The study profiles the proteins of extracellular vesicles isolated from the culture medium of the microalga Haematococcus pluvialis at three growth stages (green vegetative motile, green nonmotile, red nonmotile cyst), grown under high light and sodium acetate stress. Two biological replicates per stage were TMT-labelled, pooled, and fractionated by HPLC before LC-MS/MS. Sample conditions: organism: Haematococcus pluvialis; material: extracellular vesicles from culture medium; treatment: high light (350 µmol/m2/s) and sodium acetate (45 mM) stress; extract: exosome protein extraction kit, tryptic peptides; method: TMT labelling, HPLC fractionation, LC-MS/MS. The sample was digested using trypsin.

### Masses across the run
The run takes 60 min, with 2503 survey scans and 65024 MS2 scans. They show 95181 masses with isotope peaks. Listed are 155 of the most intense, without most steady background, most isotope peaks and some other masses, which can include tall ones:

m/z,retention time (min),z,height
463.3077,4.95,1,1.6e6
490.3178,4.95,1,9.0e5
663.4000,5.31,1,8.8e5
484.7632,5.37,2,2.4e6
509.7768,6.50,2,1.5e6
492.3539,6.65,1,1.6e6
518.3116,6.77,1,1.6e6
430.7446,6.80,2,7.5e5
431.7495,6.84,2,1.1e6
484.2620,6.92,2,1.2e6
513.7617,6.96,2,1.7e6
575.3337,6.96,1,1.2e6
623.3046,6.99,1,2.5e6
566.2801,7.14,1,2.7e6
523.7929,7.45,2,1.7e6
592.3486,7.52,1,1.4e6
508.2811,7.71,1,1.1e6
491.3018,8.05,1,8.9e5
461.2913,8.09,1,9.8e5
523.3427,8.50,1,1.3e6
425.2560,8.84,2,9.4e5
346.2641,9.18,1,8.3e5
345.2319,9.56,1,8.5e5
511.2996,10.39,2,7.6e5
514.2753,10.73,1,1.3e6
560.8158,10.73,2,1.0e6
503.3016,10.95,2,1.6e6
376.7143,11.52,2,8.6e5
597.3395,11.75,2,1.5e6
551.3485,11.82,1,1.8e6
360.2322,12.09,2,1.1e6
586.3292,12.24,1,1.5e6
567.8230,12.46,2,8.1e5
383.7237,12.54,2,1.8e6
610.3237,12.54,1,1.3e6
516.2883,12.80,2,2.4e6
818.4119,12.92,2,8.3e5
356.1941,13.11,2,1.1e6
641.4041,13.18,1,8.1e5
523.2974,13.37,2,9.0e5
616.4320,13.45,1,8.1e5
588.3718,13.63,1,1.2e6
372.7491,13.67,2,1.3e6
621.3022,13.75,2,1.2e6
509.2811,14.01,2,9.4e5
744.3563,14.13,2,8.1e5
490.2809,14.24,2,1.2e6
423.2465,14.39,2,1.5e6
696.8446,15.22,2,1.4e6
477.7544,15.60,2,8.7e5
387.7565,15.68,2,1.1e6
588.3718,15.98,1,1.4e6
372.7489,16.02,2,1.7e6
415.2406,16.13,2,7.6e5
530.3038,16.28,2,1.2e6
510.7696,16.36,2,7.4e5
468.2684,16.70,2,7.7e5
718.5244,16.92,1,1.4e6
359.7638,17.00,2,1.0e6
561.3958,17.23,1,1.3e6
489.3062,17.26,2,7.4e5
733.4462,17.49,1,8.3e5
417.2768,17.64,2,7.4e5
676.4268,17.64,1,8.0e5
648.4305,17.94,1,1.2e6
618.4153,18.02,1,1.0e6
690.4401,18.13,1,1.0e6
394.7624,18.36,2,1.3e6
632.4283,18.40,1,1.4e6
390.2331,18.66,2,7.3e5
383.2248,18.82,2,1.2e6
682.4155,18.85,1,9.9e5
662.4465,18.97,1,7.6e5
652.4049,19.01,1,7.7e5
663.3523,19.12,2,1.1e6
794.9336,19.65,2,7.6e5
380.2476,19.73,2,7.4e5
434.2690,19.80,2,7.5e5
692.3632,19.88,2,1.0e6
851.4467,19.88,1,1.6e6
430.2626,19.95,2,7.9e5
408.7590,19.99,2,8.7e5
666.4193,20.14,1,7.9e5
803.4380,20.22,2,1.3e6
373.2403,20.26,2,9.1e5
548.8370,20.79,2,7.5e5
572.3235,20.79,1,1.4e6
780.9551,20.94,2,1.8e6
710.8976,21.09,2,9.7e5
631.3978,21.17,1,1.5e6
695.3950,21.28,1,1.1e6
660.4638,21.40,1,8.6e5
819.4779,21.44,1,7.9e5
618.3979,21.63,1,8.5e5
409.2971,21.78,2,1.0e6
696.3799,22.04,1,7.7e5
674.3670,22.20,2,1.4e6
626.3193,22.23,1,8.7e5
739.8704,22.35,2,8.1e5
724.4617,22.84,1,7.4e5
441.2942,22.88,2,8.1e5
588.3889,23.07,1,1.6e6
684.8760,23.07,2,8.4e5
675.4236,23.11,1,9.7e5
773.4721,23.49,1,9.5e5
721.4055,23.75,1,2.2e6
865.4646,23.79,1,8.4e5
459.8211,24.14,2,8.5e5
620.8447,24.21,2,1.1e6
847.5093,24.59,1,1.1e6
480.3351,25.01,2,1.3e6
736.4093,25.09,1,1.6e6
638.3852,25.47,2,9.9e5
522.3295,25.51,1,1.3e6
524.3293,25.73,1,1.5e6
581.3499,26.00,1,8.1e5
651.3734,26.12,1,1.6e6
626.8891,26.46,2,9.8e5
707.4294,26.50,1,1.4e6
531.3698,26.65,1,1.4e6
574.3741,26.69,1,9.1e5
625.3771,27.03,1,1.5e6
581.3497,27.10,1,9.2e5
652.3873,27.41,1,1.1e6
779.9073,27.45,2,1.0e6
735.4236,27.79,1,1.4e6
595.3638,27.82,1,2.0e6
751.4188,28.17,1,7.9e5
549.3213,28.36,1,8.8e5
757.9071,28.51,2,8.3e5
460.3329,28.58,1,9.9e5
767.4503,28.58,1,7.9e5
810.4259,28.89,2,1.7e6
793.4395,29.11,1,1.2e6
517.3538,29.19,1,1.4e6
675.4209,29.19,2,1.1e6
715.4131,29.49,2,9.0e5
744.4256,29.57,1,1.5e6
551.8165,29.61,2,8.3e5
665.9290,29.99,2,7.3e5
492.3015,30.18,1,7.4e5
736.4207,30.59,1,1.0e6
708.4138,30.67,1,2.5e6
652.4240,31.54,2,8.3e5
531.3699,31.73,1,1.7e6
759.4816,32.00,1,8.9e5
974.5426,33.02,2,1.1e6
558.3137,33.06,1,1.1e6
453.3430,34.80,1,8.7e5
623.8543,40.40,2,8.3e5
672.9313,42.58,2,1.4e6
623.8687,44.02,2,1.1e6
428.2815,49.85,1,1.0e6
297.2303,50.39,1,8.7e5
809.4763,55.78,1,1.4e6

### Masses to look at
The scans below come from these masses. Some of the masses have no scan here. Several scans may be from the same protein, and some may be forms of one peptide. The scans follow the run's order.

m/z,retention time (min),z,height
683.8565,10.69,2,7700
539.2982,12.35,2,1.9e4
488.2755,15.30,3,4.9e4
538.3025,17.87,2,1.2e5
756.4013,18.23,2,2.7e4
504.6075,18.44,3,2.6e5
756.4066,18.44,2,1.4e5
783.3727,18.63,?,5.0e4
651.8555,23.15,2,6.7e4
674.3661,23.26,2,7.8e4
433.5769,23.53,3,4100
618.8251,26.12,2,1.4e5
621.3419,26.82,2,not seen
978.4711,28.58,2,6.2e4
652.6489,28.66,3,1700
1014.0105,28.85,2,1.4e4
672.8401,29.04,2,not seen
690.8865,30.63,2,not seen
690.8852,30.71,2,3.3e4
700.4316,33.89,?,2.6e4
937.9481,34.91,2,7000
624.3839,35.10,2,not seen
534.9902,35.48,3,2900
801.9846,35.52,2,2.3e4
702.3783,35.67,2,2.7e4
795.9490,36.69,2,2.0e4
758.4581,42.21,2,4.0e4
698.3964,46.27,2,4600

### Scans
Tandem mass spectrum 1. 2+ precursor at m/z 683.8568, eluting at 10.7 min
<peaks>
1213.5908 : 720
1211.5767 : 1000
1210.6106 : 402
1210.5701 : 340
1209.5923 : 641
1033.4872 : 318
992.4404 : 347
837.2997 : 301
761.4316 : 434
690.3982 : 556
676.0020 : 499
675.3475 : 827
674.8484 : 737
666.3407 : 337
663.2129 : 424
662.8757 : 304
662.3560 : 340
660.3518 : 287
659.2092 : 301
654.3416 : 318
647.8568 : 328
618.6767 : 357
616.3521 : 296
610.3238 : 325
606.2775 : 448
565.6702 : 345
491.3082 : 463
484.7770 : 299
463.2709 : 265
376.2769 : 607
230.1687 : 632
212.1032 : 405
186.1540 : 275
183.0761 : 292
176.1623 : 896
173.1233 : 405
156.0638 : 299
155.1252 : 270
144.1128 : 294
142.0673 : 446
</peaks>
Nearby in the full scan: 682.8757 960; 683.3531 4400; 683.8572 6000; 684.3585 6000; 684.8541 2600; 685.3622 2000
Best match: (+229.16)-SC(+57.02)EAAQDK(+229.16)
P(correct): 98%
Ion assignments: 230.1687 is cleaved tag, 376.2769 is y1, 491.3082 is y2, 606.2775 is b3, 674.8484 is prec-H2O++, 675.3475 is prec-NH3++, 690.3982 is y4, 761.4316 is y5, 1033.4872 is y7-NH3

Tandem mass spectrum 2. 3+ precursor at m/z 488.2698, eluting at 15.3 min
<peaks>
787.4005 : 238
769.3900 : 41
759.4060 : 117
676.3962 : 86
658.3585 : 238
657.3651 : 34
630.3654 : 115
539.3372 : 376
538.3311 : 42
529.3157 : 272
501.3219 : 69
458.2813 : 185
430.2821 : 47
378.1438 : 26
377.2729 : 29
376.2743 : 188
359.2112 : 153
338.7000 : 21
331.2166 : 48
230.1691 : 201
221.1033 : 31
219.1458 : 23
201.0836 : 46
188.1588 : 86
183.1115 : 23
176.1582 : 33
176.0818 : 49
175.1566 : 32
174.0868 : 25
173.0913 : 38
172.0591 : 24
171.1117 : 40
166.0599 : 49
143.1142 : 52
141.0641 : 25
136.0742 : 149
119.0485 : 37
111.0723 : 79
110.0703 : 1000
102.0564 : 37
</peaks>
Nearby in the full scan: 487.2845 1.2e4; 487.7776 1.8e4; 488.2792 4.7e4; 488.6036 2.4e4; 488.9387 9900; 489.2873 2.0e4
Best match: (+229.16)-EVAEEHYK(+229.16)
P(correct): 99%
Ion assignments: 110.0703 is imm(H), 111.0723 is imm(H) isotope, 136.0742 is imm(Y), 171.1117 is internal VA, 230.1691 is cleaved tag, 331.2166 is a1, 338.7000 is y3++, 359.2112 is b1, 376.2743 is y1, 430.2821 is a2, 458.2813 is b2, 501.3219 is a3, 529.3157 is b3, 539.3372 is y2, 630.3654 is a4, 658.3585 is b4, 676.3962 is y3, 759.4060 is a5, 769.3900 is b5-H2O, 787.4005 is b5

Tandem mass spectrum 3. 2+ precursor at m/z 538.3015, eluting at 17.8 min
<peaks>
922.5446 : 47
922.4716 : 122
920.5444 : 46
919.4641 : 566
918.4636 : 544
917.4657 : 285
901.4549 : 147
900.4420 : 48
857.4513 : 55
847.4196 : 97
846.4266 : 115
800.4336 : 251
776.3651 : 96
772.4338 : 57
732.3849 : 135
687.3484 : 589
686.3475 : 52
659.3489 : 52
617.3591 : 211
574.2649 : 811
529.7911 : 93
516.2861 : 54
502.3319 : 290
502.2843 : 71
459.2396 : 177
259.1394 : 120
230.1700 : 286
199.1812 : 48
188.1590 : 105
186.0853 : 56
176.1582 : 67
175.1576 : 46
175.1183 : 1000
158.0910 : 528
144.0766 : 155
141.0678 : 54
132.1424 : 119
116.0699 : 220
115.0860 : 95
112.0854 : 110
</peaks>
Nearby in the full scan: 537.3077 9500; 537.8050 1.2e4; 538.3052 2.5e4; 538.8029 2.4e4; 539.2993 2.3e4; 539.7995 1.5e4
Best match: (+229.16)-NDDLLTR
P(correct): 80%
Competing matches: (+229.16)-NDDIITR [15%]
Ion assignments for the leading candidate: 112.0854 is imm(R-NH3), 158.0910 is y1-NH3, 175.1183 is y1, 230.1700 is cleaved tag, 259.1394 is y2-NH3, 459.2396 is b2, 502.3319 is y4, 529.7911 is prec-NH3++, 574.2649 is b3, 617.3591 is y5, 659.3489 is a4, 687.3484 is b4, 732.3849 is y6, 772.4338 is a5, 800.4336 is b5

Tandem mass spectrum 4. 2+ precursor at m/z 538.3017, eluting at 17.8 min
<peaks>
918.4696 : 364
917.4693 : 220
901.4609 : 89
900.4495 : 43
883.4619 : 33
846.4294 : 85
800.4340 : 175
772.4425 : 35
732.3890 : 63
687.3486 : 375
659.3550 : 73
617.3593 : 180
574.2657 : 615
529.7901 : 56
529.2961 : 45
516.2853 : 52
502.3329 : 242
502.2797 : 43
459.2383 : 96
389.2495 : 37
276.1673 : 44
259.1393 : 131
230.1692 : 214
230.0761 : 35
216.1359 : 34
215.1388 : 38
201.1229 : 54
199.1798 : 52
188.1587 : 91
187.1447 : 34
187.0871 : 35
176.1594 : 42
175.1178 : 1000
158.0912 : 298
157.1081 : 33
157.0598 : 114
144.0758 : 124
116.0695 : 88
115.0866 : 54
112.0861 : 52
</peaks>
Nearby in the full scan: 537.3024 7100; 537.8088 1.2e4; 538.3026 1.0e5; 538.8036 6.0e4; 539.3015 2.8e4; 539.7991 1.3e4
Best match: (+229.16)-NDDLLTR
P(correct): 80%
Competing matches: (+229.16)-NDDIITR [15%]
Ion assignments for the leading candidate: 112.0861 is imm(R-NH3), 157.1081 is y1-H2O, 158.0912 is y1-NH3, 175.1178 is y1, 187.1447 is internal LT-CO, 215.1388 is internal LT, 230.1692 is cleaved tag, 259.1393 is y2-NH3, 276.1673 is y2, 389.2495 is y3, 459.2383 is b2, 502.3329 is y4, 529.2961 is prec-H2O++, 529.7901 is prec-NH3++, 574.2657 is b3, 617.3593 is y5, 659.3550 is a4, 687.3486 is b4, 732.3890 is y6, 772.4425 is a5, 800.4340 is b5, 883.4619 is b6-H2O

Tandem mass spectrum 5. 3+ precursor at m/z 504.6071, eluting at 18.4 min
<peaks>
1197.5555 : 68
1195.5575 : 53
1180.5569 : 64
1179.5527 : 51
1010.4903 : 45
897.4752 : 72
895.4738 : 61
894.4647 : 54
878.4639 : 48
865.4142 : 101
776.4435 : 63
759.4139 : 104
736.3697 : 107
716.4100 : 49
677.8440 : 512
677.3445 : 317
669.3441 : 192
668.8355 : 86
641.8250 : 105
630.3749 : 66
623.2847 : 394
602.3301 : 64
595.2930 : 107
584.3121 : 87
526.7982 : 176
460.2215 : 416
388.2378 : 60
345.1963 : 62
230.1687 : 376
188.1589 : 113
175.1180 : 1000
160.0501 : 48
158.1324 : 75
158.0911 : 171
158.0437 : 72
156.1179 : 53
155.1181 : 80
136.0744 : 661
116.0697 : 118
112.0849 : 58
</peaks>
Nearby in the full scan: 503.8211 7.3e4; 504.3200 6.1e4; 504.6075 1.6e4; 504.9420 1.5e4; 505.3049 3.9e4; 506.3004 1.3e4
Best match: (+229.16)-DDYIEK(+229.16)DR
P(correct): 99%
Ion assignments: 112.0849 is imm(R-NH3), 136.0744 is imm(Y), 158.0911 is y1-NH3, 175.1180 is y1, 230.1687 is cleaved tag, 345.1963 is b1, 460.2215 is b2, 526.7982 is y6++, 584.3121 is y7++, 595.2930 is a3, 602.3301 is internal EK(+229.16)D, 623.2847 is b3, 630.3749 is y3-NH3, 669.3441 is b7++, 736.3697 is b4, 759.4139 is y4-NH3, 776.4435 is y4, 865.4142 is b5

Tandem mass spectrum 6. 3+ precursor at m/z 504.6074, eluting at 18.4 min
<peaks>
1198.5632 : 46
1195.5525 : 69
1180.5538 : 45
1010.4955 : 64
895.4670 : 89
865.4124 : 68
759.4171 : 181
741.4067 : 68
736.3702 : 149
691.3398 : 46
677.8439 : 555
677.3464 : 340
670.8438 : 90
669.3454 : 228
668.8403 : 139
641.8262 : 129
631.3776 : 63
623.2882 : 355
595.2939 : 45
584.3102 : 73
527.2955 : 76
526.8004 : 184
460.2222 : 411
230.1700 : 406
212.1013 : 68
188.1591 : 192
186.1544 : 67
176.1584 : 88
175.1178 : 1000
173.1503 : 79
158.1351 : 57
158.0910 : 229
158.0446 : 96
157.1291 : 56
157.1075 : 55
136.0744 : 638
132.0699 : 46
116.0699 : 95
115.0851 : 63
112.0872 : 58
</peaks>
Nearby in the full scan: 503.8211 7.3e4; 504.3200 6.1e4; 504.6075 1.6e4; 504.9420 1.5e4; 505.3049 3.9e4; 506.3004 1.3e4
The same precursor as scan 5 and at about the same time. Recurring here: scan 5's b2, b3, b4, b5, b7++, y1, y6++ and y7++.
Best match: (+229.16)-DDYIEK(+229.16)DR
P(correct): 99%
Ion assignments: 112.0872 is imm(R-NH3), 136.0744 is imm(Y), 157.1075 is y1-H2O, 158.0910 is y1-NH3, 175.1178 is y1, 230.1700 is cleaved tag, 460.2222 is b2, 526.8004 is y6++, 584.3102 is y7++, 595.2939 is a3, 623.2882 is b3, 669.3454 is b7++, 736.3702 is b4, 759.4171 is y4-NH3, 865.4124 is b5

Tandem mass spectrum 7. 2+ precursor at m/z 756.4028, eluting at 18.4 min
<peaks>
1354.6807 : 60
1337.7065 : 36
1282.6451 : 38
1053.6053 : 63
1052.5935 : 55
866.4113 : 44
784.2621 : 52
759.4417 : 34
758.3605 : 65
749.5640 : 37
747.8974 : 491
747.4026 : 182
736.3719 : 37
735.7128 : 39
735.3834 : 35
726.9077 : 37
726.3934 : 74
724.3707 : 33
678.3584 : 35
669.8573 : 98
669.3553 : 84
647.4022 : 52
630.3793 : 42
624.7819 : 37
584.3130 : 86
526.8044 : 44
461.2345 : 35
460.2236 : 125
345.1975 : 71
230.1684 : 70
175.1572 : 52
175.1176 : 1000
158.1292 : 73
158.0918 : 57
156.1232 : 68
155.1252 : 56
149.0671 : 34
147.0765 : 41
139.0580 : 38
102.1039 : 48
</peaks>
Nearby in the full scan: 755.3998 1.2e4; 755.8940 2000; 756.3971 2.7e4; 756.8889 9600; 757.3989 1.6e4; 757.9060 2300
The same neutral mass as scan 5, at another charge and at about the same time. Recurring here: that scan's b1, b2, b4, b7++, y1, y6++ and y7++.
Best match: (+229.16)-DDYIEK(+229.16)DR
P(correct): 90%
Ion assignments: 158.0918 is y1-NH3, 175.1176 is y1, 230.1684 is cleaved tag, 345.1975 is b1, 460.2236 is b2, 526.8044 is y6++, 584.3130 is y7++, 630.3793 is y3-NH3, 647.4022 is y3, 669.3553 is b7++, 669.8573 is b7++ isotope, 736.3719 is b4, 747.4026 is prec-H2O++, 747.8974 is prec-NH3++, 1052.5935 is y6, 1053.6053 is y6 isotope, 1337.7065 is b7

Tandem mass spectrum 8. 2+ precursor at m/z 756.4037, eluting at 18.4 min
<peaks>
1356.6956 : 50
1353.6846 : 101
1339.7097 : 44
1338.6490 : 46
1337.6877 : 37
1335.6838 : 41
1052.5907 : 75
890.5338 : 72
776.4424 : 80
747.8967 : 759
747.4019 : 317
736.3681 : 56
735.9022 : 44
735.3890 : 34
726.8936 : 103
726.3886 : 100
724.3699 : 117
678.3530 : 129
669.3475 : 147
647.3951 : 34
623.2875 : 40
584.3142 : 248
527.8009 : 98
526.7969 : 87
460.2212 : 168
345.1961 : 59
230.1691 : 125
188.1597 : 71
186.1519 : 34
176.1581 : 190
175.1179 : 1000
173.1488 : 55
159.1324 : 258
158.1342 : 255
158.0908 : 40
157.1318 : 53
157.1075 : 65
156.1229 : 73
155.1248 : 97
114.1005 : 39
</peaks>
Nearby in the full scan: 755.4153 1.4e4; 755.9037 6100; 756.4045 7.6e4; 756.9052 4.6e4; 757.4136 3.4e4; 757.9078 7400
Same precursor as scan 7 and at about the same time. The peaks in common include that scan's b4, b7, b7++, y1, y3, y6, y6++ and y7++.
Best match: (+229.16)-DDYIEK(+229.16)DR
P(correct): 99%
Ion assignments: 157.1075 is y1-H2O, 158.0908 is y1-NH3, 175.1179 is y1, 230.1691 is cleaved tag, 345.1961 is b1, 460.2212 is b2, 526.7969 is y6++, 584.3142 is y7++, 623.2875 is b3, 647.3951 is y3, 669.3475 is b7++, 736.3681 is b4, 747.4019 is prec-H2O++, 747.8967 is prec-NH3++, 776.4424 is y4, 1052.5907 is y6, 1337.6877 is b7

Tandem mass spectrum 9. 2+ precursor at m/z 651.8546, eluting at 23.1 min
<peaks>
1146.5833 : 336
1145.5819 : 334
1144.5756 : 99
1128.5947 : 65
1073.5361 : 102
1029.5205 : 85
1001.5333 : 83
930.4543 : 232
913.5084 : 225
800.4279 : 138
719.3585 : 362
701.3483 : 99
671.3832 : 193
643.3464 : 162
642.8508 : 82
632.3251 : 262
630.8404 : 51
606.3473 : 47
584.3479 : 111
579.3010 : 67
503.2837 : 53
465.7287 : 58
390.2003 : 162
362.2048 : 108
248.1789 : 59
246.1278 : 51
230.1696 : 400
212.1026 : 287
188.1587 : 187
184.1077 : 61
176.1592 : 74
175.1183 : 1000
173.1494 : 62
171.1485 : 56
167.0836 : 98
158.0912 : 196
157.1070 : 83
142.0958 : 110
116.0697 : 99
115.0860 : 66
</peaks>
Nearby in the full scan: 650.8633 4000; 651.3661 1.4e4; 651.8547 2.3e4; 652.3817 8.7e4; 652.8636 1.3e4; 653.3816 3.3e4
Best match: (+229.16)-C(+57.02)LESPNVVR
P(correct): 99%
Ion assignments: 157.1070 is y1-H2O, 158.0912 is y1-NH3, 175.1183 is y1, 184.1077 is internal PN-CO, 212.1026 is internal PN, 230.1696 is cleaved tag, 362.2048 is a1, 390.2003 is b1, 503.2837 is b2, 584.3479 is y5, 632.3251 is b3, 642.8508 is prec-H2O++, 643.3464 is prec-NH3++, 671.3832 is y6, 701.3483 is b4-H2O, 719.3585 is b4, 800.4279 is y7, 913.5084 is y8, 930.4543 is b6, 1001.5333 is a7, 1029.5205 is b7, 1128.5947 is b8

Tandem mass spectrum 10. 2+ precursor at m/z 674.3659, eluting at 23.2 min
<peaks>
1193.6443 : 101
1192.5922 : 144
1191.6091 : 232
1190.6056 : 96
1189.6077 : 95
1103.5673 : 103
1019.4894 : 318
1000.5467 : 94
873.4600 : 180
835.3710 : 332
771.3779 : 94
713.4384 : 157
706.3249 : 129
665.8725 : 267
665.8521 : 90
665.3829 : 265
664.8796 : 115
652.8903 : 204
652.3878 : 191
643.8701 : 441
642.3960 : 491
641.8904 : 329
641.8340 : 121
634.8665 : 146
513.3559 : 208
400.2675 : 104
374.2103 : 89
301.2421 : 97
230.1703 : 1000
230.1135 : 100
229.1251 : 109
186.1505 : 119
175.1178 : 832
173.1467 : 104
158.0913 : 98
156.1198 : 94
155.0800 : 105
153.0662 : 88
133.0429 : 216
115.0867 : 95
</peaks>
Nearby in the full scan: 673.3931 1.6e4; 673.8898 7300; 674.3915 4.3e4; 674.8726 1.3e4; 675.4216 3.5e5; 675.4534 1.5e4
Best match: (+229.16)-VALEAC(+57.02)TQAR
P(correct): 99%
Ion assignments: 133.0429 is imm(C(cam)), 158.0913 is y1-NH3, 175.1178 is y1, 229.1251 is y2-NH3, 230.1703 is cleaved tag, 301.2421 is a1, 374.2103 is y3, 400.2675 is b2, 513.3559 is b3, 642.3960 is b4, 665.8521 is prec-NH3++, 706.3249 is y6, 713.4384 is b5, 835.3710 is y7, 873.4600 is b6, 1019.4894 is y9

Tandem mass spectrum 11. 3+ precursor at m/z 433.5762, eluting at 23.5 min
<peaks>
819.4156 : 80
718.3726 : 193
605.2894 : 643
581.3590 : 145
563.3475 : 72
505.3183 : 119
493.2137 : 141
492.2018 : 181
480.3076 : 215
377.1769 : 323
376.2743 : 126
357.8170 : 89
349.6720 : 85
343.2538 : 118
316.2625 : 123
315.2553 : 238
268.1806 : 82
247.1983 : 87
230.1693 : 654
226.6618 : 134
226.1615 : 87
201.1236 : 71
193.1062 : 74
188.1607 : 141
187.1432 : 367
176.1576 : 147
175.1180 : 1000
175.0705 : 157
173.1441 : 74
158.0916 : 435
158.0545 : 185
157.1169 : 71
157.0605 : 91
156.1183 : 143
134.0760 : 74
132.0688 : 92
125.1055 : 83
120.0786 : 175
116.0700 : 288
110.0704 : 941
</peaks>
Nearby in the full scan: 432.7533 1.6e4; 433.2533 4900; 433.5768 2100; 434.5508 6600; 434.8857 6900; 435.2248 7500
Best match: (+229.16)-LHTIIDSDR
P(correct): 90%
Ion assignments: 110.0704 is imm(H), 158.0916 is y1-NH3, 175.1180 is y1, 230.1693 is cleaved tag, 315.2553 is a1, 343.2538 is b1, 377.1769 is y3, 480.3076 is b2, 492.2018 is y4, 563.3475 is b3-H2O, 581.3590 is b3, 605.2894 is y5, 718.3726 is y6, 819.4156 is y7

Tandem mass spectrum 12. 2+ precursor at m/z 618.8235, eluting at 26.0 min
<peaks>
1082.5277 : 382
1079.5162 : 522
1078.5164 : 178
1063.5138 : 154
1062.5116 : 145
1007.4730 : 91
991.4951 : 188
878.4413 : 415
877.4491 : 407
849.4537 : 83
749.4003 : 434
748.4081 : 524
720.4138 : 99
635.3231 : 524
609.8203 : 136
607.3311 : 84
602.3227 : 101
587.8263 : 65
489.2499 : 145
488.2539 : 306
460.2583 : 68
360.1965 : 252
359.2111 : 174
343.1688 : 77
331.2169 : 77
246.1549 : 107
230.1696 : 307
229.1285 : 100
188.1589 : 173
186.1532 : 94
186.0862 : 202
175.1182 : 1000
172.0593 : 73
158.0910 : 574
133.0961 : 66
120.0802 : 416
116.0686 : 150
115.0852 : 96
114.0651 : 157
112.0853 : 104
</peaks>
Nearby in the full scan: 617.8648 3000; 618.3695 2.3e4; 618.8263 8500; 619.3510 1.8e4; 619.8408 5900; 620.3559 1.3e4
Best match: (+229.16)-EEFLENAR
P(correct): 99%
Ion assignments: 112.0853 is imm(R-NH3), 120.0802 is imm(F), 158.0910 is y1-NH3, 175.1182 is y1, 186.0862 is internal NA, 229.1285 is y2-NH3, 230.1696 is cleaved tag, 246.1549 is y2, 331.2169 is a1, 343.1688 is y3-NH3, 359.2111 is b1, 360.1965 is y3, 460.2583 is a2, 488.2539 is b2, 602.3227 is y5, 607.3311 is a3, 609.8203 is prec-H2O++, 635.3231 is b3, 720.4138 is a4, 748.4081 is b4, 749.4003 is y6, 849.4537 is a5, 877.4491 is b5, 878.4413 is y7, 991.4951 is b6, 1062.5116 is b7, 1063.5138 is b7 isotope

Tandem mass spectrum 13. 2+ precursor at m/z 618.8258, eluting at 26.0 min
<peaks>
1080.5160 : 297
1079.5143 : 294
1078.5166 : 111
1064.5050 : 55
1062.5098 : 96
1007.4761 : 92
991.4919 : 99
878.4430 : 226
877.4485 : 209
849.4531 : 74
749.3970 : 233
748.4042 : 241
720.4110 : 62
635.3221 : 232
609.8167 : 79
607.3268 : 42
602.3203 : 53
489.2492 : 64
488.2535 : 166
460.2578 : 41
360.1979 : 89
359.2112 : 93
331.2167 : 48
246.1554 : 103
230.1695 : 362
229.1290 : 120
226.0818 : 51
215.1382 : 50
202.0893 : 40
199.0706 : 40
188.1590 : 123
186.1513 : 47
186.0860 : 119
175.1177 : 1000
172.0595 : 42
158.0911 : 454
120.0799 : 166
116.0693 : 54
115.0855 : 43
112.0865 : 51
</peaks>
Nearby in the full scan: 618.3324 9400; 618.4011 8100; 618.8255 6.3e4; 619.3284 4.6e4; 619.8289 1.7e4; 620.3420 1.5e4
The same precursor as scan 12 and at about the same time. The peaks in common include that scan's b5, b6, y1, y2, y3, y5, y6 and y7.
Best match: (+229.16)-EEFLENAR
P(correct): 99%
Ion assignments: 112.0865 is imm(R-NH3), 120.0799 is imm(F), 158.0911 is y1-NH3, 175.1177 is y1, 186.0860 is internal NA, 229.1290 is y2-NH3, 230.1695 is cleaved tag, 246.1554 is y2, 331.2167 is a1, 359.2112 is b1, 360.1979 is y3, 460.2578 is a2, 488.2535 is b2, 602.3203 is y5, 607.3268 is a3, 609.8167 is prec-H2O++, 635.3221 is b3, 720.4110 is a4, 748.4042 is b4, 749.3970 is y6, 849.4531 is a5, 877.4485 is b5, 878.4430 is y7, 991.4919 is b6

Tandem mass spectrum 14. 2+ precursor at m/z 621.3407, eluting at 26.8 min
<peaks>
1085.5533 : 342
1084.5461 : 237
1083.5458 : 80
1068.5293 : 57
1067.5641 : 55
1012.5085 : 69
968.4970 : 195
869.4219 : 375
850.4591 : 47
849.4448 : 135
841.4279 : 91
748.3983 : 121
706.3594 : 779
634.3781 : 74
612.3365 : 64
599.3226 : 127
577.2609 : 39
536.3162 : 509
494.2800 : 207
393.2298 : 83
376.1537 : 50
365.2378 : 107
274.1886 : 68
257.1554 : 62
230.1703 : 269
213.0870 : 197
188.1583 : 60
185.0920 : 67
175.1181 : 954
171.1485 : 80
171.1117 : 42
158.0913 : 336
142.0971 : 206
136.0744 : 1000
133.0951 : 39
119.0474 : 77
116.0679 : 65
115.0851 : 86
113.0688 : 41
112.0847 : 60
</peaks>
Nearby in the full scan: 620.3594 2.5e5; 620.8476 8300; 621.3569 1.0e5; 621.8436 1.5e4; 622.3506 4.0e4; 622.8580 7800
Best match: (+229.16)-YTPDYVVR
P(correct): 99%
Ion assignments: 136.0744 is imm(Y), 158.0913 is y1-NH3, 175.1181 is y1, 185.0920 is internal PD-CO, 213.0870 is internal PD, 230.1703 is cleaved tag, 274.1886 is y2, 365.2378 is a1, 393.2298 is b1, 494.2800 is b2, 536.3162 is y4, 612.3365 is prec-H2O++, 706.3594 is b4, 748.3983 is y6, 841.4279 is a5, 849.4448 is y7, 869.4219 is b5, 968.4970 is b6, 1067.5641 is b7

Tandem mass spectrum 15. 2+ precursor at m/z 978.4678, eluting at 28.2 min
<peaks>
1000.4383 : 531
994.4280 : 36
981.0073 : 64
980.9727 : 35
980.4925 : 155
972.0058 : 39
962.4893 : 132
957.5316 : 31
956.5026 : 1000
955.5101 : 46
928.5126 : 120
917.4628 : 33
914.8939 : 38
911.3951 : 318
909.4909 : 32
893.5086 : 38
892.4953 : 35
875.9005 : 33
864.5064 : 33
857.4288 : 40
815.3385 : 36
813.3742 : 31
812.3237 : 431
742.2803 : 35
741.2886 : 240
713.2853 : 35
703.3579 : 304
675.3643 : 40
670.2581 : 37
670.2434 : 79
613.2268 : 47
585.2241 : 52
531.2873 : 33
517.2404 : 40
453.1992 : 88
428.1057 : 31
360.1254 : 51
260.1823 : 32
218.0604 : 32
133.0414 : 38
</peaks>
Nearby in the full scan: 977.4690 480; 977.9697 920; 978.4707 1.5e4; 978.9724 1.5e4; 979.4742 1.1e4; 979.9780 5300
Best match: (+229.16)-M(+15.99)TPQPGVPPEEC(+57.02)GAAVA
P(correct): 30%
Competing matches: anything else [70%]
Ion assignments: 133.0414 is imm(C(cam)), 218.0604 is internal C(+57.02)G, 453.1992 is internal PPEE, 613.2268 is internal PPEEC(+57.02), 703.3579 is b4, 857.4288 is b6, 928.5126 is a7, 956.5026 is b7, 1000.4383 is y10

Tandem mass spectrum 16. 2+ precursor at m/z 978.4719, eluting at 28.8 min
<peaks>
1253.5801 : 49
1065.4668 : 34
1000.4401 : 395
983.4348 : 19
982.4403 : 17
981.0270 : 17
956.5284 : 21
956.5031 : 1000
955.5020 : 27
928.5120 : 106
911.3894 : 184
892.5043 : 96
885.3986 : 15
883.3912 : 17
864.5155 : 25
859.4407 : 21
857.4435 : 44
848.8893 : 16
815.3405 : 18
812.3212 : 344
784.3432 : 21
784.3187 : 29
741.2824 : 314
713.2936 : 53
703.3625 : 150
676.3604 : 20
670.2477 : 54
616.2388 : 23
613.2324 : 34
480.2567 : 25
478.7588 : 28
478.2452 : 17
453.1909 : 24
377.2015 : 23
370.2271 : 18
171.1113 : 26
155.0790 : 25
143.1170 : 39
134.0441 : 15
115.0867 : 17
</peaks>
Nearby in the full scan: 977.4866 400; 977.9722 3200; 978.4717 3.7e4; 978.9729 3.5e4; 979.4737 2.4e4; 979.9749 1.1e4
Best match: (+229.16)-M(+15.99)TPQPGVPPEEC(+57.02)GAAVA
P(correct): 85%
Competing matches: anything else [15%]
Ion assignments: 171.1113 is y2-H2O, 377.2015 is b1, 478.2452 is b2, 670.2477 is internal PPEEC(+57.02)G, 703.3625 is b4, 857.4435 is b6, 892.5043 is b7-CH4SO, 928.5120 is a7, 956.5031 is b7, 982.4403 is y10-H2O, 1000.4401 is y10, 1253.5801 is y13

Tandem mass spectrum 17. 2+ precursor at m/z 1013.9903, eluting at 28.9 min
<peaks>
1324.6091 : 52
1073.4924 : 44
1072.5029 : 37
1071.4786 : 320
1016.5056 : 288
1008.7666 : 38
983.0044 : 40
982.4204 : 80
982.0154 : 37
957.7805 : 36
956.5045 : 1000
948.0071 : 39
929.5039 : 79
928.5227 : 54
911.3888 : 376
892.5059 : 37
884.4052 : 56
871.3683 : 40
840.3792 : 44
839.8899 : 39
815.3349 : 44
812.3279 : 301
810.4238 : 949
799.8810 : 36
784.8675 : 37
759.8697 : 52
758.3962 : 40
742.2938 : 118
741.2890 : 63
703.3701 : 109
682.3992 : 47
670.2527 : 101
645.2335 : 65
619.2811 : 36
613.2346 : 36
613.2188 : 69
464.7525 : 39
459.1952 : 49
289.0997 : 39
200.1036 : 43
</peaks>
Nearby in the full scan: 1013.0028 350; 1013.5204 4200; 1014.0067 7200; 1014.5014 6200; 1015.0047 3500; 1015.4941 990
Compared with scan 16, the neutral mass is about 71.04 Da heavier. Shared peaks include that scan's b4 and b7. Moved by the same mass: that scan's y10 to 1071.4786 (y11 here), y13 to 1324.6091 (y14 here).
Best match: (+229.16)-M(+15.99)TPQPGVPPEEC(+57.02)GAAVAA
P(correct): 60%
Competing matches: anything else [40%]
Ion assignments: 200.1036 is internal GAA, 619.2811 is y7, 670.2527 is internal PPEEC(+57.02)G, 703.3701 is b4, 892.5059 is b7-CH4SO, 956.5045 is b7, 1071.4786 is y11, 1324.6091 is y14

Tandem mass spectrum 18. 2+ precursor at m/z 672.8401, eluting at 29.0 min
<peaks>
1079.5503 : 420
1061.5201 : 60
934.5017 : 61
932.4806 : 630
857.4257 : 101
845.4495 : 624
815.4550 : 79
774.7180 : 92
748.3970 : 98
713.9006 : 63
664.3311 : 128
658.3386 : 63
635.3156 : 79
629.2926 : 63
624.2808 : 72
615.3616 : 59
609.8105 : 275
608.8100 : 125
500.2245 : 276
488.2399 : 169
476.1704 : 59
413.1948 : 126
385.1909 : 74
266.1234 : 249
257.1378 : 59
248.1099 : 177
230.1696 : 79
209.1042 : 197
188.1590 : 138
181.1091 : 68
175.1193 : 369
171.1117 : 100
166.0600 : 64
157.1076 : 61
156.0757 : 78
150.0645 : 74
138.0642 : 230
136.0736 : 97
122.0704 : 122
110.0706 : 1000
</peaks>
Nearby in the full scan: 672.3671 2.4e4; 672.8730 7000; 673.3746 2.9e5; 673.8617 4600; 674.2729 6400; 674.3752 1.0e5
Best match: GAHFSPLFPTDR
P(correct): 99%
Ion assignments: 110.0706 is imm(H), 157.1076 is y1-H2O, 175.1193 is y1, 181.1091 is internal AH-CO, 209.1042 is internal AH, 248.1099 is b3-H2O, 266.1234 is b3, 413.1948 is b4, 488.2399 is y4, 500.2245 is b5, 608.8100 is y10++, 635.3156 is y5, 664.3311 is prec-NH3++, 748.3970 is y6, 845.4495 is y7, 857.4257 is b8, 932.4806 is y8, 1079.5503 is y9

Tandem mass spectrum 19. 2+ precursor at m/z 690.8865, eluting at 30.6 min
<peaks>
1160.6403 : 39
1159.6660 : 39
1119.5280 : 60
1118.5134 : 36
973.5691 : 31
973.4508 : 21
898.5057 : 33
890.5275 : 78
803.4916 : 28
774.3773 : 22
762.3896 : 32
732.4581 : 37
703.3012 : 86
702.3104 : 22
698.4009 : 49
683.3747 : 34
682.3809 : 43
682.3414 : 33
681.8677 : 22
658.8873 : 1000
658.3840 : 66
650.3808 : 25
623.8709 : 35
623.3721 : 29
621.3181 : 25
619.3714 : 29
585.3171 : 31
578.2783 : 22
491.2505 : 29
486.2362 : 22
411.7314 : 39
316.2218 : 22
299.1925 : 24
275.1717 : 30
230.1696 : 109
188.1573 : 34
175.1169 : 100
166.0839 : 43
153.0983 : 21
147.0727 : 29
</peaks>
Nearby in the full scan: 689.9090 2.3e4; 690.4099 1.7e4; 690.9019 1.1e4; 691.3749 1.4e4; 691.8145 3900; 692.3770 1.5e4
Best match: (+229.16)-NM(+15.99)SALWGK(+229.16)
P(correct): 90%
Ion assignments: 230.1696 is cleaved tag, 316.2218 is a1, 491.2505 is b2, 578.2783 is b3, 585.3171 is b4-CH4SO, 619.3714 is y3, 658.8873 is prec-CH4SO++, 682.3809 is prec-NH3++, 698.4009 is b5-CH4SO, 732.4581 is y4, 762.3896 is b5, 803.4916 is y5, 890.5275 is y6, 973.5691 is y7-CH4SO

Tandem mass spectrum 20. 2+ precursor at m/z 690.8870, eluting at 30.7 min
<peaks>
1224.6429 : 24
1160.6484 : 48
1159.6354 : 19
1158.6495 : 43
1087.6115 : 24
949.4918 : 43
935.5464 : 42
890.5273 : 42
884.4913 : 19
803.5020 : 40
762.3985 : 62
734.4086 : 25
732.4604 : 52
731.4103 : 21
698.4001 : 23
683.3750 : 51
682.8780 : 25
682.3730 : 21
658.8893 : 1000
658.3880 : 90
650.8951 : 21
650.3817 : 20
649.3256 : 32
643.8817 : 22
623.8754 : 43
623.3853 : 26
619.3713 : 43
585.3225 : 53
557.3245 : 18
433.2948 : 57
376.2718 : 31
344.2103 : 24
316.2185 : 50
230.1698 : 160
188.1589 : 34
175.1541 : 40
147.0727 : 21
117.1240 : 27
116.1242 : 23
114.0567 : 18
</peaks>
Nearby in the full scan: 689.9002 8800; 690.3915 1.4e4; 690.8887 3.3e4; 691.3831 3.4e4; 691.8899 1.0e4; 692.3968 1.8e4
Same precursor as scan 19 and at about the same time. Recurring here: scan 19's b5, y3, y4, y5 and y6.
Best match: (+229.16)-NM(+15.99)SALWGK(+229.16)
P(correct): 99%
Ion assignments: 230.1698 is cleaved tag, 316.2185 is a1, 344.2103 is b1, 376.2718 is y1, 433.2948 is y2, 619.3713 is y3, 649.3256 is b4, 658.8893 is prec-CH4SO++, 682.3730 is prec-NH3++, 682.8780 is prec-NH3++ isotope, 698.4001 is b5-CH4SO, 732.4604 is y4, 734.4086 is a5, 762.3985 is b5, 803.5020 is y5, 890.5273 is y6

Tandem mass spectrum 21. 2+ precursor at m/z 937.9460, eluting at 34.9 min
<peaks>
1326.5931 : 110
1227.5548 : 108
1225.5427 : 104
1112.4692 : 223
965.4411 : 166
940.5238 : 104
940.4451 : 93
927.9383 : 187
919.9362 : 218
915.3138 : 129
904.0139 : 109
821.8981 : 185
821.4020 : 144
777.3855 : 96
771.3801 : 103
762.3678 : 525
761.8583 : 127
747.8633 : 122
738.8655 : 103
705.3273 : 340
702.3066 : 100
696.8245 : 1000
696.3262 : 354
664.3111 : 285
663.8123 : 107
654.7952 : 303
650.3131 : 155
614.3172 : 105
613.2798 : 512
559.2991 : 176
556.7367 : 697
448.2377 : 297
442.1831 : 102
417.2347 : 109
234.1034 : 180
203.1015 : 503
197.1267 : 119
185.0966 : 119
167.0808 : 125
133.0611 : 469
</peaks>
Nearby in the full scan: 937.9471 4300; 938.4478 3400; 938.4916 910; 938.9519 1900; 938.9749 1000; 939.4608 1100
Best match: (+229.16)-EEAYENM(+15.99)LTTITTN
P(correct): 99%
Ion assignments: 133.0611 is y1, 234.1034 is y2, 448.2377 is y4, 559.2991 is b3, 965.4411 is b6, 1112.4692 is b7, 1225.5427 is b8, 1326.5931 is b9

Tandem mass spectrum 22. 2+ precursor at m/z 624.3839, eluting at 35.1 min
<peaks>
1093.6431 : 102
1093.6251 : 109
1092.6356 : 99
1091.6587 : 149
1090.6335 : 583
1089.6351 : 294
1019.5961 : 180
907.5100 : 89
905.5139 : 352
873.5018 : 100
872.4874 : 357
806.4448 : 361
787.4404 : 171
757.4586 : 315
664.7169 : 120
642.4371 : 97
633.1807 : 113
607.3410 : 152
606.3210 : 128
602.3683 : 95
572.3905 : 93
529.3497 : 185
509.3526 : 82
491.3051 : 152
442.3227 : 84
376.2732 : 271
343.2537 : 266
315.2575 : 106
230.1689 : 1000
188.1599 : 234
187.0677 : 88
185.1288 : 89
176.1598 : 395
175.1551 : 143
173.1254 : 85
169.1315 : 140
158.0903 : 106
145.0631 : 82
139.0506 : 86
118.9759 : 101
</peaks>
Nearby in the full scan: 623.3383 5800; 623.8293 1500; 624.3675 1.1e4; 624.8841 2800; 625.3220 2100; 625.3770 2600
Best match: (+229.16)-LVSLDDK(+229.16)
P(correct): 99%
Ion assignments: 230.1689 is cleaved tag, 315.2575 is a1, 343.2537 is b1, 376.2732 is y1, 442.3227 is b2, 491.3051 is y2, 529.3497 is b3, 606.3210 is y3, 642.4371 is b4, 757.4586 is b5, 806.4448 is y5, 872.4874 is b6, 905.5139 is y6

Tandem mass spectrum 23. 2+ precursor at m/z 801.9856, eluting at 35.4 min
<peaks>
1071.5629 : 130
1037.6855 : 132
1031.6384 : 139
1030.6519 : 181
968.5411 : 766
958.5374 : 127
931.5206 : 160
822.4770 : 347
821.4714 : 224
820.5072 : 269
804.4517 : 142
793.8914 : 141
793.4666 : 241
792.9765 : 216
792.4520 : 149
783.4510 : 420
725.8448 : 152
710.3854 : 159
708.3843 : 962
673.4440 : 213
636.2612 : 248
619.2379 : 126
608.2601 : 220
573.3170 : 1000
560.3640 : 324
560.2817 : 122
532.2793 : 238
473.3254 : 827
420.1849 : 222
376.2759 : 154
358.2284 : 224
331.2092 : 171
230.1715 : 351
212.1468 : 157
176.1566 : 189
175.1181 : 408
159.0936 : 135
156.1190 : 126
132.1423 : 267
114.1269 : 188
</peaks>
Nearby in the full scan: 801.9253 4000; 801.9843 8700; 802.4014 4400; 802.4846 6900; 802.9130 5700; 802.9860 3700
Best match: (+229.16)-QSQPIFISPK(+229.16)
P(correct): 99%
Ion assignments: 230.1715 is cleaved tag, 358.2284 is b1, 376.2759 is y1, 473.3254 is y2, 560.3640 is y3, 573.3170 is b3, 673.4440 is y4, 783.4510 is b5, 792.9765 is prec-H2O++, 793.4666 is prec-NH3++, 820.5072 is y5, 1030.6519 is y7

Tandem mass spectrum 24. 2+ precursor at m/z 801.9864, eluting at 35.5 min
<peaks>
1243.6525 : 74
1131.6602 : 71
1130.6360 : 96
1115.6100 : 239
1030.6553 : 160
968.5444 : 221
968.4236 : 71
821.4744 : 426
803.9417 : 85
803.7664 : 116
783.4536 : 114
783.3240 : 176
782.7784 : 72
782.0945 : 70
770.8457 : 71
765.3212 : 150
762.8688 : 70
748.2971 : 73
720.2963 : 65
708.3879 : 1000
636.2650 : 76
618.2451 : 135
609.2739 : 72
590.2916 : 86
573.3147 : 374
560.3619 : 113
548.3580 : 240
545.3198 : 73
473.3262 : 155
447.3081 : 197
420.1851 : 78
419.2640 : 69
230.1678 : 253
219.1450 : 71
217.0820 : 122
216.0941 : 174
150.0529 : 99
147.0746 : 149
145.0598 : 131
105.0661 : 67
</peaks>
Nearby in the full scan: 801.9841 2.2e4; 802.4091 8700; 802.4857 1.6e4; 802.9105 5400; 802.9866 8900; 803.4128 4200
The same precursor as scan 23 and at about the same time. Recurring here: scan 23's b3, b5, y2, y3 and y7.
Best match: (+229.16)-QSQPIFISPK(+229.16)
P(correct): 90%
Ion assignments: 230.1678 is cleaved tag, 473.3262 is y2, 545.3198 is a3, 560.3619 is y3, 573.3147 is b3, 783.4536 is b5, 1030.6553 is y7, 1130.6360 is b8

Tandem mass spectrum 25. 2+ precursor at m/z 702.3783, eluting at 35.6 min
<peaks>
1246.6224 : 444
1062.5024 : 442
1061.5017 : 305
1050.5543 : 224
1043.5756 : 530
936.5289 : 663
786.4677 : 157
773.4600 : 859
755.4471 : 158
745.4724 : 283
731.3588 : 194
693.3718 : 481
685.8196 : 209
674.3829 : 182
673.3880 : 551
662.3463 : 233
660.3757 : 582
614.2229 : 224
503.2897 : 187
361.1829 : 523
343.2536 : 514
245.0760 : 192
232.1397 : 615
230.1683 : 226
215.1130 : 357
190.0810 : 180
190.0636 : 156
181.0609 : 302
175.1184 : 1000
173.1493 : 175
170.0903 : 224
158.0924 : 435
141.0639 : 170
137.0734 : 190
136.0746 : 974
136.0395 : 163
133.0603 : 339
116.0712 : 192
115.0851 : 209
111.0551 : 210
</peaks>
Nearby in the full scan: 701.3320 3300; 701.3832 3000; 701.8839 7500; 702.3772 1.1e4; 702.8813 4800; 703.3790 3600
Best match: (+229.16)-IC(+57.02)GIIAADEGR
P(correct): 80%
Competing matches: (+229.16)-IC(+57.02)GLIAADEGR [15%]
Ion assignments for the leading candidate: 158.0924 is y1-NH3, 175.1184 is y1, 215.1130 is y2-NH3, 230.1683 is cleaved tag, 232.1397 is y2, 245.0760 is internal DE, 343.2536 is b1, 361.1829 is y3, 503.2897 is b2, 673.3880 is b4, 693.3718 is prec-H2O++, 731.3588 is y7, 786.4677 is b5, 1043.5756 is b8, 1061.5017 is y10

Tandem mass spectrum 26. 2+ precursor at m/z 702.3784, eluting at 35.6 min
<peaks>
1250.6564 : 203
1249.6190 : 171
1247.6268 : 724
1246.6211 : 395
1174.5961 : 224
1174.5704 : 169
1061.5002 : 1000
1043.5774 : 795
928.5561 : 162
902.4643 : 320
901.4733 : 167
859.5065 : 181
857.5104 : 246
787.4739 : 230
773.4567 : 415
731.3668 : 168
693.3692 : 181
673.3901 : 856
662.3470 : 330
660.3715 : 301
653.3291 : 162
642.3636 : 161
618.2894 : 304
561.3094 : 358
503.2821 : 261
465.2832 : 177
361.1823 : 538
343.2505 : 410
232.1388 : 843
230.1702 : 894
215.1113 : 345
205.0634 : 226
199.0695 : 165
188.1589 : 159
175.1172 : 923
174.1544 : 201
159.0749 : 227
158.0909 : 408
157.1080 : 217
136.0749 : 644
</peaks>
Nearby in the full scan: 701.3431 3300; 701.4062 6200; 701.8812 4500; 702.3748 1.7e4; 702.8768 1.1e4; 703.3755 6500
Best match: (+229.16)-IC(+57.02)GIIAADEGR
P(correct): 80%
Competing matches: (+229.16)-IC(+57.02)GLIAADEGR [15%]
Ion assignments for the leading candidate: 157.1080 is y1-H2O, 158.0909 is y1-NH3, 175.1172 is y1, 215.1113 is y2-NH3, 230.1702 is cleaved tag, 232.1388 is y2, 343.2505 is b1, 361.1823 is y3, 503.2821 is b2, 618.2894 is y6, 673.3901 is b4, 693.3692 is prec-H2O++, 731.3668 is y7, 857.5104 is b6, 901.4733 is y9, 928.5561 is b7, 1043.5774 is b8, 1061.5002 is y10

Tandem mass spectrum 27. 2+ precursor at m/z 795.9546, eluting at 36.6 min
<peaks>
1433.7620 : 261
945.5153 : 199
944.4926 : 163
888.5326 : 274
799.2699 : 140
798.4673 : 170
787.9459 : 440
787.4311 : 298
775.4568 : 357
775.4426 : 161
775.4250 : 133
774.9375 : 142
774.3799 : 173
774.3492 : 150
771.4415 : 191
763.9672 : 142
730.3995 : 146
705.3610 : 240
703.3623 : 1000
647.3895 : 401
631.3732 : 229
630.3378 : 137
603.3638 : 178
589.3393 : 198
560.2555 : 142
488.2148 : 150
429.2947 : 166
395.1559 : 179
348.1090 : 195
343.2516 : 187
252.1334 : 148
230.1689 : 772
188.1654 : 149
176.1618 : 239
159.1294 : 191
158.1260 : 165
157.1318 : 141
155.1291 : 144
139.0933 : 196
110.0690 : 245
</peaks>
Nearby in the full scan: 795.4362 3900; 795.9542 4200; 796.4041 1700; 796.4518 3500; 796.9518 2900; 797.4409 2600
Best match: (+229.16)-LNMDLQAAEK(+229.16)
P(correct): 90%
Ion assignments: 230.1689 is cleaved tag, 343.2516 is b1, 429.2947 is a2, 488.2148 is internal MDLQ, 647.3895 is y4, 703.3623 is b4, 775.4568 is y5, 787.4311 is prec-NH3++, 888.5326 is y6, 944.4926 is b6

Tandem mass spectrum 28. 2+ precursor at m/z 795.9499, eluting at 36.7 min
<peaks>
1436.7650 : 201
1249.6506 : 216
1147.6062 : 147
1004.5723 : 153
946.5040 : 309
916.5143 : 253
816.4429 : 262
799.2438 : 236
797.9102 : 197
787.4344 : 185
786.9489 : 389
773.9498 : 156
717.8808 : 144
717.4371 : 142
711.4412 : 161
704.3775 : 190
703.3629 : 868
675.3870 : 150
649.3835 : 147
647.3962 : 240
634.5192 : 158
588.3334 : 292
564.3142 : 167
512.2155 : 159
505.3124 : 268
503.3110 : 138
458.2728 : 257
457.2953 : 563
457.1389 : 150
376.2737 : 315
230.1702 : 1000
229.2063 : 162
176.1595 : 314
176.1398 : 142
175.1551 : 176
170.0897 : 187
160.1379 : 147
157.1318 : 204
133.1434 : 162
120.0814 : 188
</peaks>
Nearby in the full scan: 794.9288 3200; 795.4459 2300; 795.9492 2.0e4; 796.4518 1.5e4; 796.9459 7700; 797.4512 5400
Best match: (+229.16)-LNMDLQAAEK(+229.16)
P(correct): 99%
Ion assignments: 230.1702 is cleaved tag, 376.2737 is y1, 457.2953 is b2, 505.3124 is y2, 588.3334 is b3, 647.3962 is y4, 703.3629 is b4, 786.9489 is prec-H2O++, 787.4344 is prec-NH3++, 816.4429 is b5

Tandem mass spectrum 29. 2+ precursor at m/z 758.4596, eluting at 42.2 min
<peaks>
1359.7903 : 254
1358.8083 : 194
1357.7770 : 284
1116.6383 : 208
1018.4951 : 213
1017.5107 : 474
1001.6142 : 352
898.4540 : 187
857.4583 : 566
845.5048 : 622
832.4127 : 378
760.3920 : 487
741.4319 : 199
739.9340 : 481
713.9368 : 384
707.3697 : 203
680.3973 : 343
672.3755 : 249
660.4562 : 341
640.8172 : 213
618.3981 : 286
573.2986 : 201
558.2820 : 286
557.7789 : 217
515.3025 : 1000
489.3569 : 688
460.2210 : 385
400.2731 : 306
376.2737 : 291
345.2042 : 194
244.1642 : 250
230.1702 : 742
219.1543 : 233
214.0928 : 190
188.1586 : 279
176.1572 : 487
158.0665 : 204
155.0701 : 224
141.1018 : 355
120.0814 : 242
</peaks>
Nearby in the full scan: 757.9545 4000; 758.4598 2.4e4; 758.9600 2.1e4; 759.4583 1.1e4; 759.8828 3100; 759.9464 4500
Best match: (+229.16)-GLDGGLDAVIK(+229.16)
P(correct): 98%
Ion assignments: 230.1702 is cleaved tag, 376.2737 is y1, 400.2731 is b2, 489.3569 is y2, 515.3025 is b3, 857.4583 is b7, 1001.6142 is y8, 1116.6383 is y9

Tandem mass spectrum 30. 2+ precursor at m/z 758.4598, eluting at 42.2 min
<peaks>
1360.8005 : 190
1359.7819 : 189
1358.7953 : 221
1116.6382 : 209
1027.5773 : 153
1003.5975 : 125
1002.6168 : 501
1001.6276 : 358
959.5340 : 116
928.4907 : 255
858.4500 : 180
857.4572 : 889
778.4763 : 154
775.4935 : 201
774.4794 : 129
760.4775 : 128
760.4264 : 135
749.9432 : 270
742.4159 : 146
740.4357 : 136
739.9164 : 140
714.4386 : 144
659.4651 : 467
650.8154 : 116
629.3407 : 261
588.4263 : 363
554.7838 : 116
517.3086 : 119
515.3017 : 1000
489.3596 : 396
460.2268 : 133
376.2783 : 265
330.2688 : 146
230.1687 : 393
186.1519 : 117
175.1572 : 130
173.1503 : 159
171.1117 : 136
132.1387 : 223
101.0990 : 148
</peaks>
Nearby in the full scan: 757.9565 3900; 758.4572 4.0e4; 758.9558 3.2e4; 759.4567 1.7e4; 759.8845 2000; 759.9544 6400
The same precursor as scan 29 and at about the same time. The peaks in common include that scan's b3, b7, y1, y2, y8 and y9.
Best match: (+229.16)-GLDGGLDAVIK(+229.16)
P(correct): 99%
Ion assignments: 171.1117 is internal GL, 230.1687 is cleaved tag, 376.2783 is y1, 489.3596 is y2, 515.3017 is b3, 588.4263 is y3, 629.3407 is b5, 659.4651 is y4, 714.4386 is a6, 742.4159 is b6, 749.9432 is prec-NH3++, 774.4794 is y5, 857.4572 is b7, 928.4907 is b8, 1001.6276 is y8, 1027.5773 is b9, 1116.6382 is y9

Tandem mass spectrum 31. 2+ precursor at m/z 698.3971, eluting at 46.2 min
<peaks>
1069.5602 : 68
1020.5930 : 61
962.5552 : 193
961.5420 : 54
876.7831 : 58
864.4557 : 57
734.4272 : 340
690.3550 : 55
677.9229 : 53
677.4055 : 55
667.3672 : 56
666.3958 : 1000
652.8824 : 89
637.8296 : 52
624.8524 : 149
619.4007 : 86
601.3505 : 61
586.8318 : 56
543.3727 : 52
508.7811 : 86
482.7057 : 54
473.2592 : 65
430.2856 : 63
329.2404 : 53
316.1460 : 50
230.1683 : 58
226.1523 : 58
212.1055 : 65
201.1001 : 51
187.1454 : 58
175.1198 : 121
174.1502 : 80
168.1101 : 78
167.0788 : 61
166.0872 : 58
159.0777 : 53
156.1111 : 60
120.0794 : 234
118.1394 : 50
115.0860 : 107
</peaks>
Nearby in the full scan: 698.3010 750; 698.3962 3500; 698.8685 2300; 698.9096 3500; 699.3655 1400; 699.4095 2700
Best match: (+229.16)-VTLGFVDLM(+15.99)R
P(correct): 65%
Competing matches: anything else [35%]
Ion assignments: 120.0794 is imm(F), 175.1198 is y1, 329.2404 is b1, 430.2856 is b2, 543.3727 is b3

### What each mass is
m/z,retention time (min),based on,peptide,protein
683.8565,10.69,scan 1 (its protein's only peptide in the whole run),(+229.16)-SC(+57.02)EAAQDK(+229.16),CCR4-NOT transcription complex subunit 11 (A0A699YX72) (rests on one peptide)
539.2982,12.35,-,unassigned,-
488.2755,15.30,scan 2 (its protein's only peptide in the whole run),(+229.16)-EVAEEHYK(+229.16),Nucleoside diphosphate kinase (A0A699Z216) (rests on one peptide)
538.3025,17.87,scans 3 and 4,(+229.16)-NDDLLTR (I or L uncertain),Uncharacterized protein (A0A6A0A5U6)
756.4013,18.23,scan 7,(+229.16)-DDYIEK(+229.16)DR,rbcL
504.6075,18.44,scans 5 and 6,(+229.16)-DDYIEK(+229.16)DR,rbcL
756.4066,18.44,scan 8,(+229.16)-DDYIEK(+229.16)DR,rbcL
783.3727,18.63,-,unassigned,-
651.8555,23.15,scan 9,(+229.16)-C(+57.02)LESPNVVR,Eukaryotic translation initiation factor 3 subunit E (A0A699Y9C8)
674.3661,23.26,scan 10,(+229.16)-VALEAC(+57.02)TQAR,rbcL
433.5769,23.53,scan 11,(+229.16)-LHTIIDSDR,ATP-binding cassette transporter (A0A699YZC2)
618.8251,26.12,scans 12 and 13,(+229.16)-EEFLENAR,Eukaryotic translation initiation factor 3 subunit E (A0A699Y9C8)
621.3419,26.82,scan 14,(+229.16)-YTPDYVVR,rbcL
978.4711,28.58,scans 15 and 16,(+229.16)-M(+15.99)TPQPGVPPEEC(+57.02)GAAVA,rbcL
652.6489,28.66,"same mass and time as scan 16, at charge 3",(+229.16)-M(+15.99)TPQPGVPPEEC(+57.02)GAAVA,rbcL
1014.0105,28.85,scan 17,(+229.16)-M(+15.99)TPQPGVPPEEC(+57.02)GAAVAA (uncertain),"rbcL, if the peptide is right"
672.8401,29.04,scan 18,GAHFSPLFPTDR,rpoC2
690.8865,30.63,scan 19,(+229.16)-NM(+15.99)SALWGK(+229.16),Eukaryotic translation initiation factor 3 subunit E (A0A699Y9C8)
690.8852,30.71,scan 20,(+229.16)-NM(+15.99)SALWGK(+229.16),Eukaryotic translation initiation factor 3 subunit E (A0A699Y9C8)
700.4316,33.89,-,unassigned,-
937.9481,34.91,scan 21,(+229.16)-EEAYENM(+15.99)LTTITTN,rpoC2
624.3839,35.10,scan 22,(+229.16)-LVSLDDK(+229.16),rpoC2
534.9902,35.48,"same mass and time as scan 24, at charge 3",(+229.16)-QSQPIFISPK(+229.16),rpoC2
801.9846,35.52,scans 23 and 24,(+229.16)-QSQPIFISPK(+229.16),rpoC2
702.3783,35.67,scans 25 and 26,(+229.16)-IC(+57.02)GIIAADEGR (I or L uncertain),Uncharacterized protein (A0A6A0A5U6)
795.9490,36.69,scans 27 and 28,(+229.16)-LNMDLQAAEK(+229.16),Eukaryotic translation initiation factor 3 subunit E (A0A699Y9C8)
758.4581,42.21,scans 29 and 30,(+229.16)-GLDGGLDAVIK(+229.16),ATP-binding cassette transporter (A0A699YZC2)
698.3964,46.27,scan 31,(+229.16)-VTLGFVDLM(+15.99)R (uncertain),"rbcL, if the peptide is right"

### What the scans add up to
- Scans 3, 4, 25 and 26: 2 peptides of Uncharacterized protein (HaLaN_26262, A0A6A0A5U6, Haematococcus lacustris). These scans cover residues 126-143 of its 232 residues.
- Scans 5, 6, 7, 8, 10, 14 and 16: 4 peptides of Ribulose bisphosphate carboxylase large chain (rbcL, B7U6F7, Haematococcus lacustris). These scans cover residues 25-32, 42-58, 351-358 and 422-431 of its 476 residues. Scans 15, 17 and 31 may belong here too.
- Scans 9, 12, 13, 19, 20, 27 and 28: 4 peptides of Eukaryotic translation initiation factor 3 subunit E (HaLaN_01495, A0A699Y9C8, Haematococcus lacustris). These scans cover residues 46-54, 114-121, 275-282 and 305-314 of its 373 residues.
- Scans 11, 29 and 30: 2 peptides of ATP-binding cassette transporter (HaLaN_11904, A0A699YZC2, Haematococcus lacustris). These scans cover residues 42-52 and 116-124 of its 144 residues.
- Scans 18, 21, 22, 23 and 24: 4 peptides of DNA-directed RNA polymerase subunit beta'' (rpoC2, A0A0S2IDB4, Haematococcus lacustris). These scans cover residues 2143-2156, 2198-2209, 3780-3789 and 4004-4010 of its 4014 residues.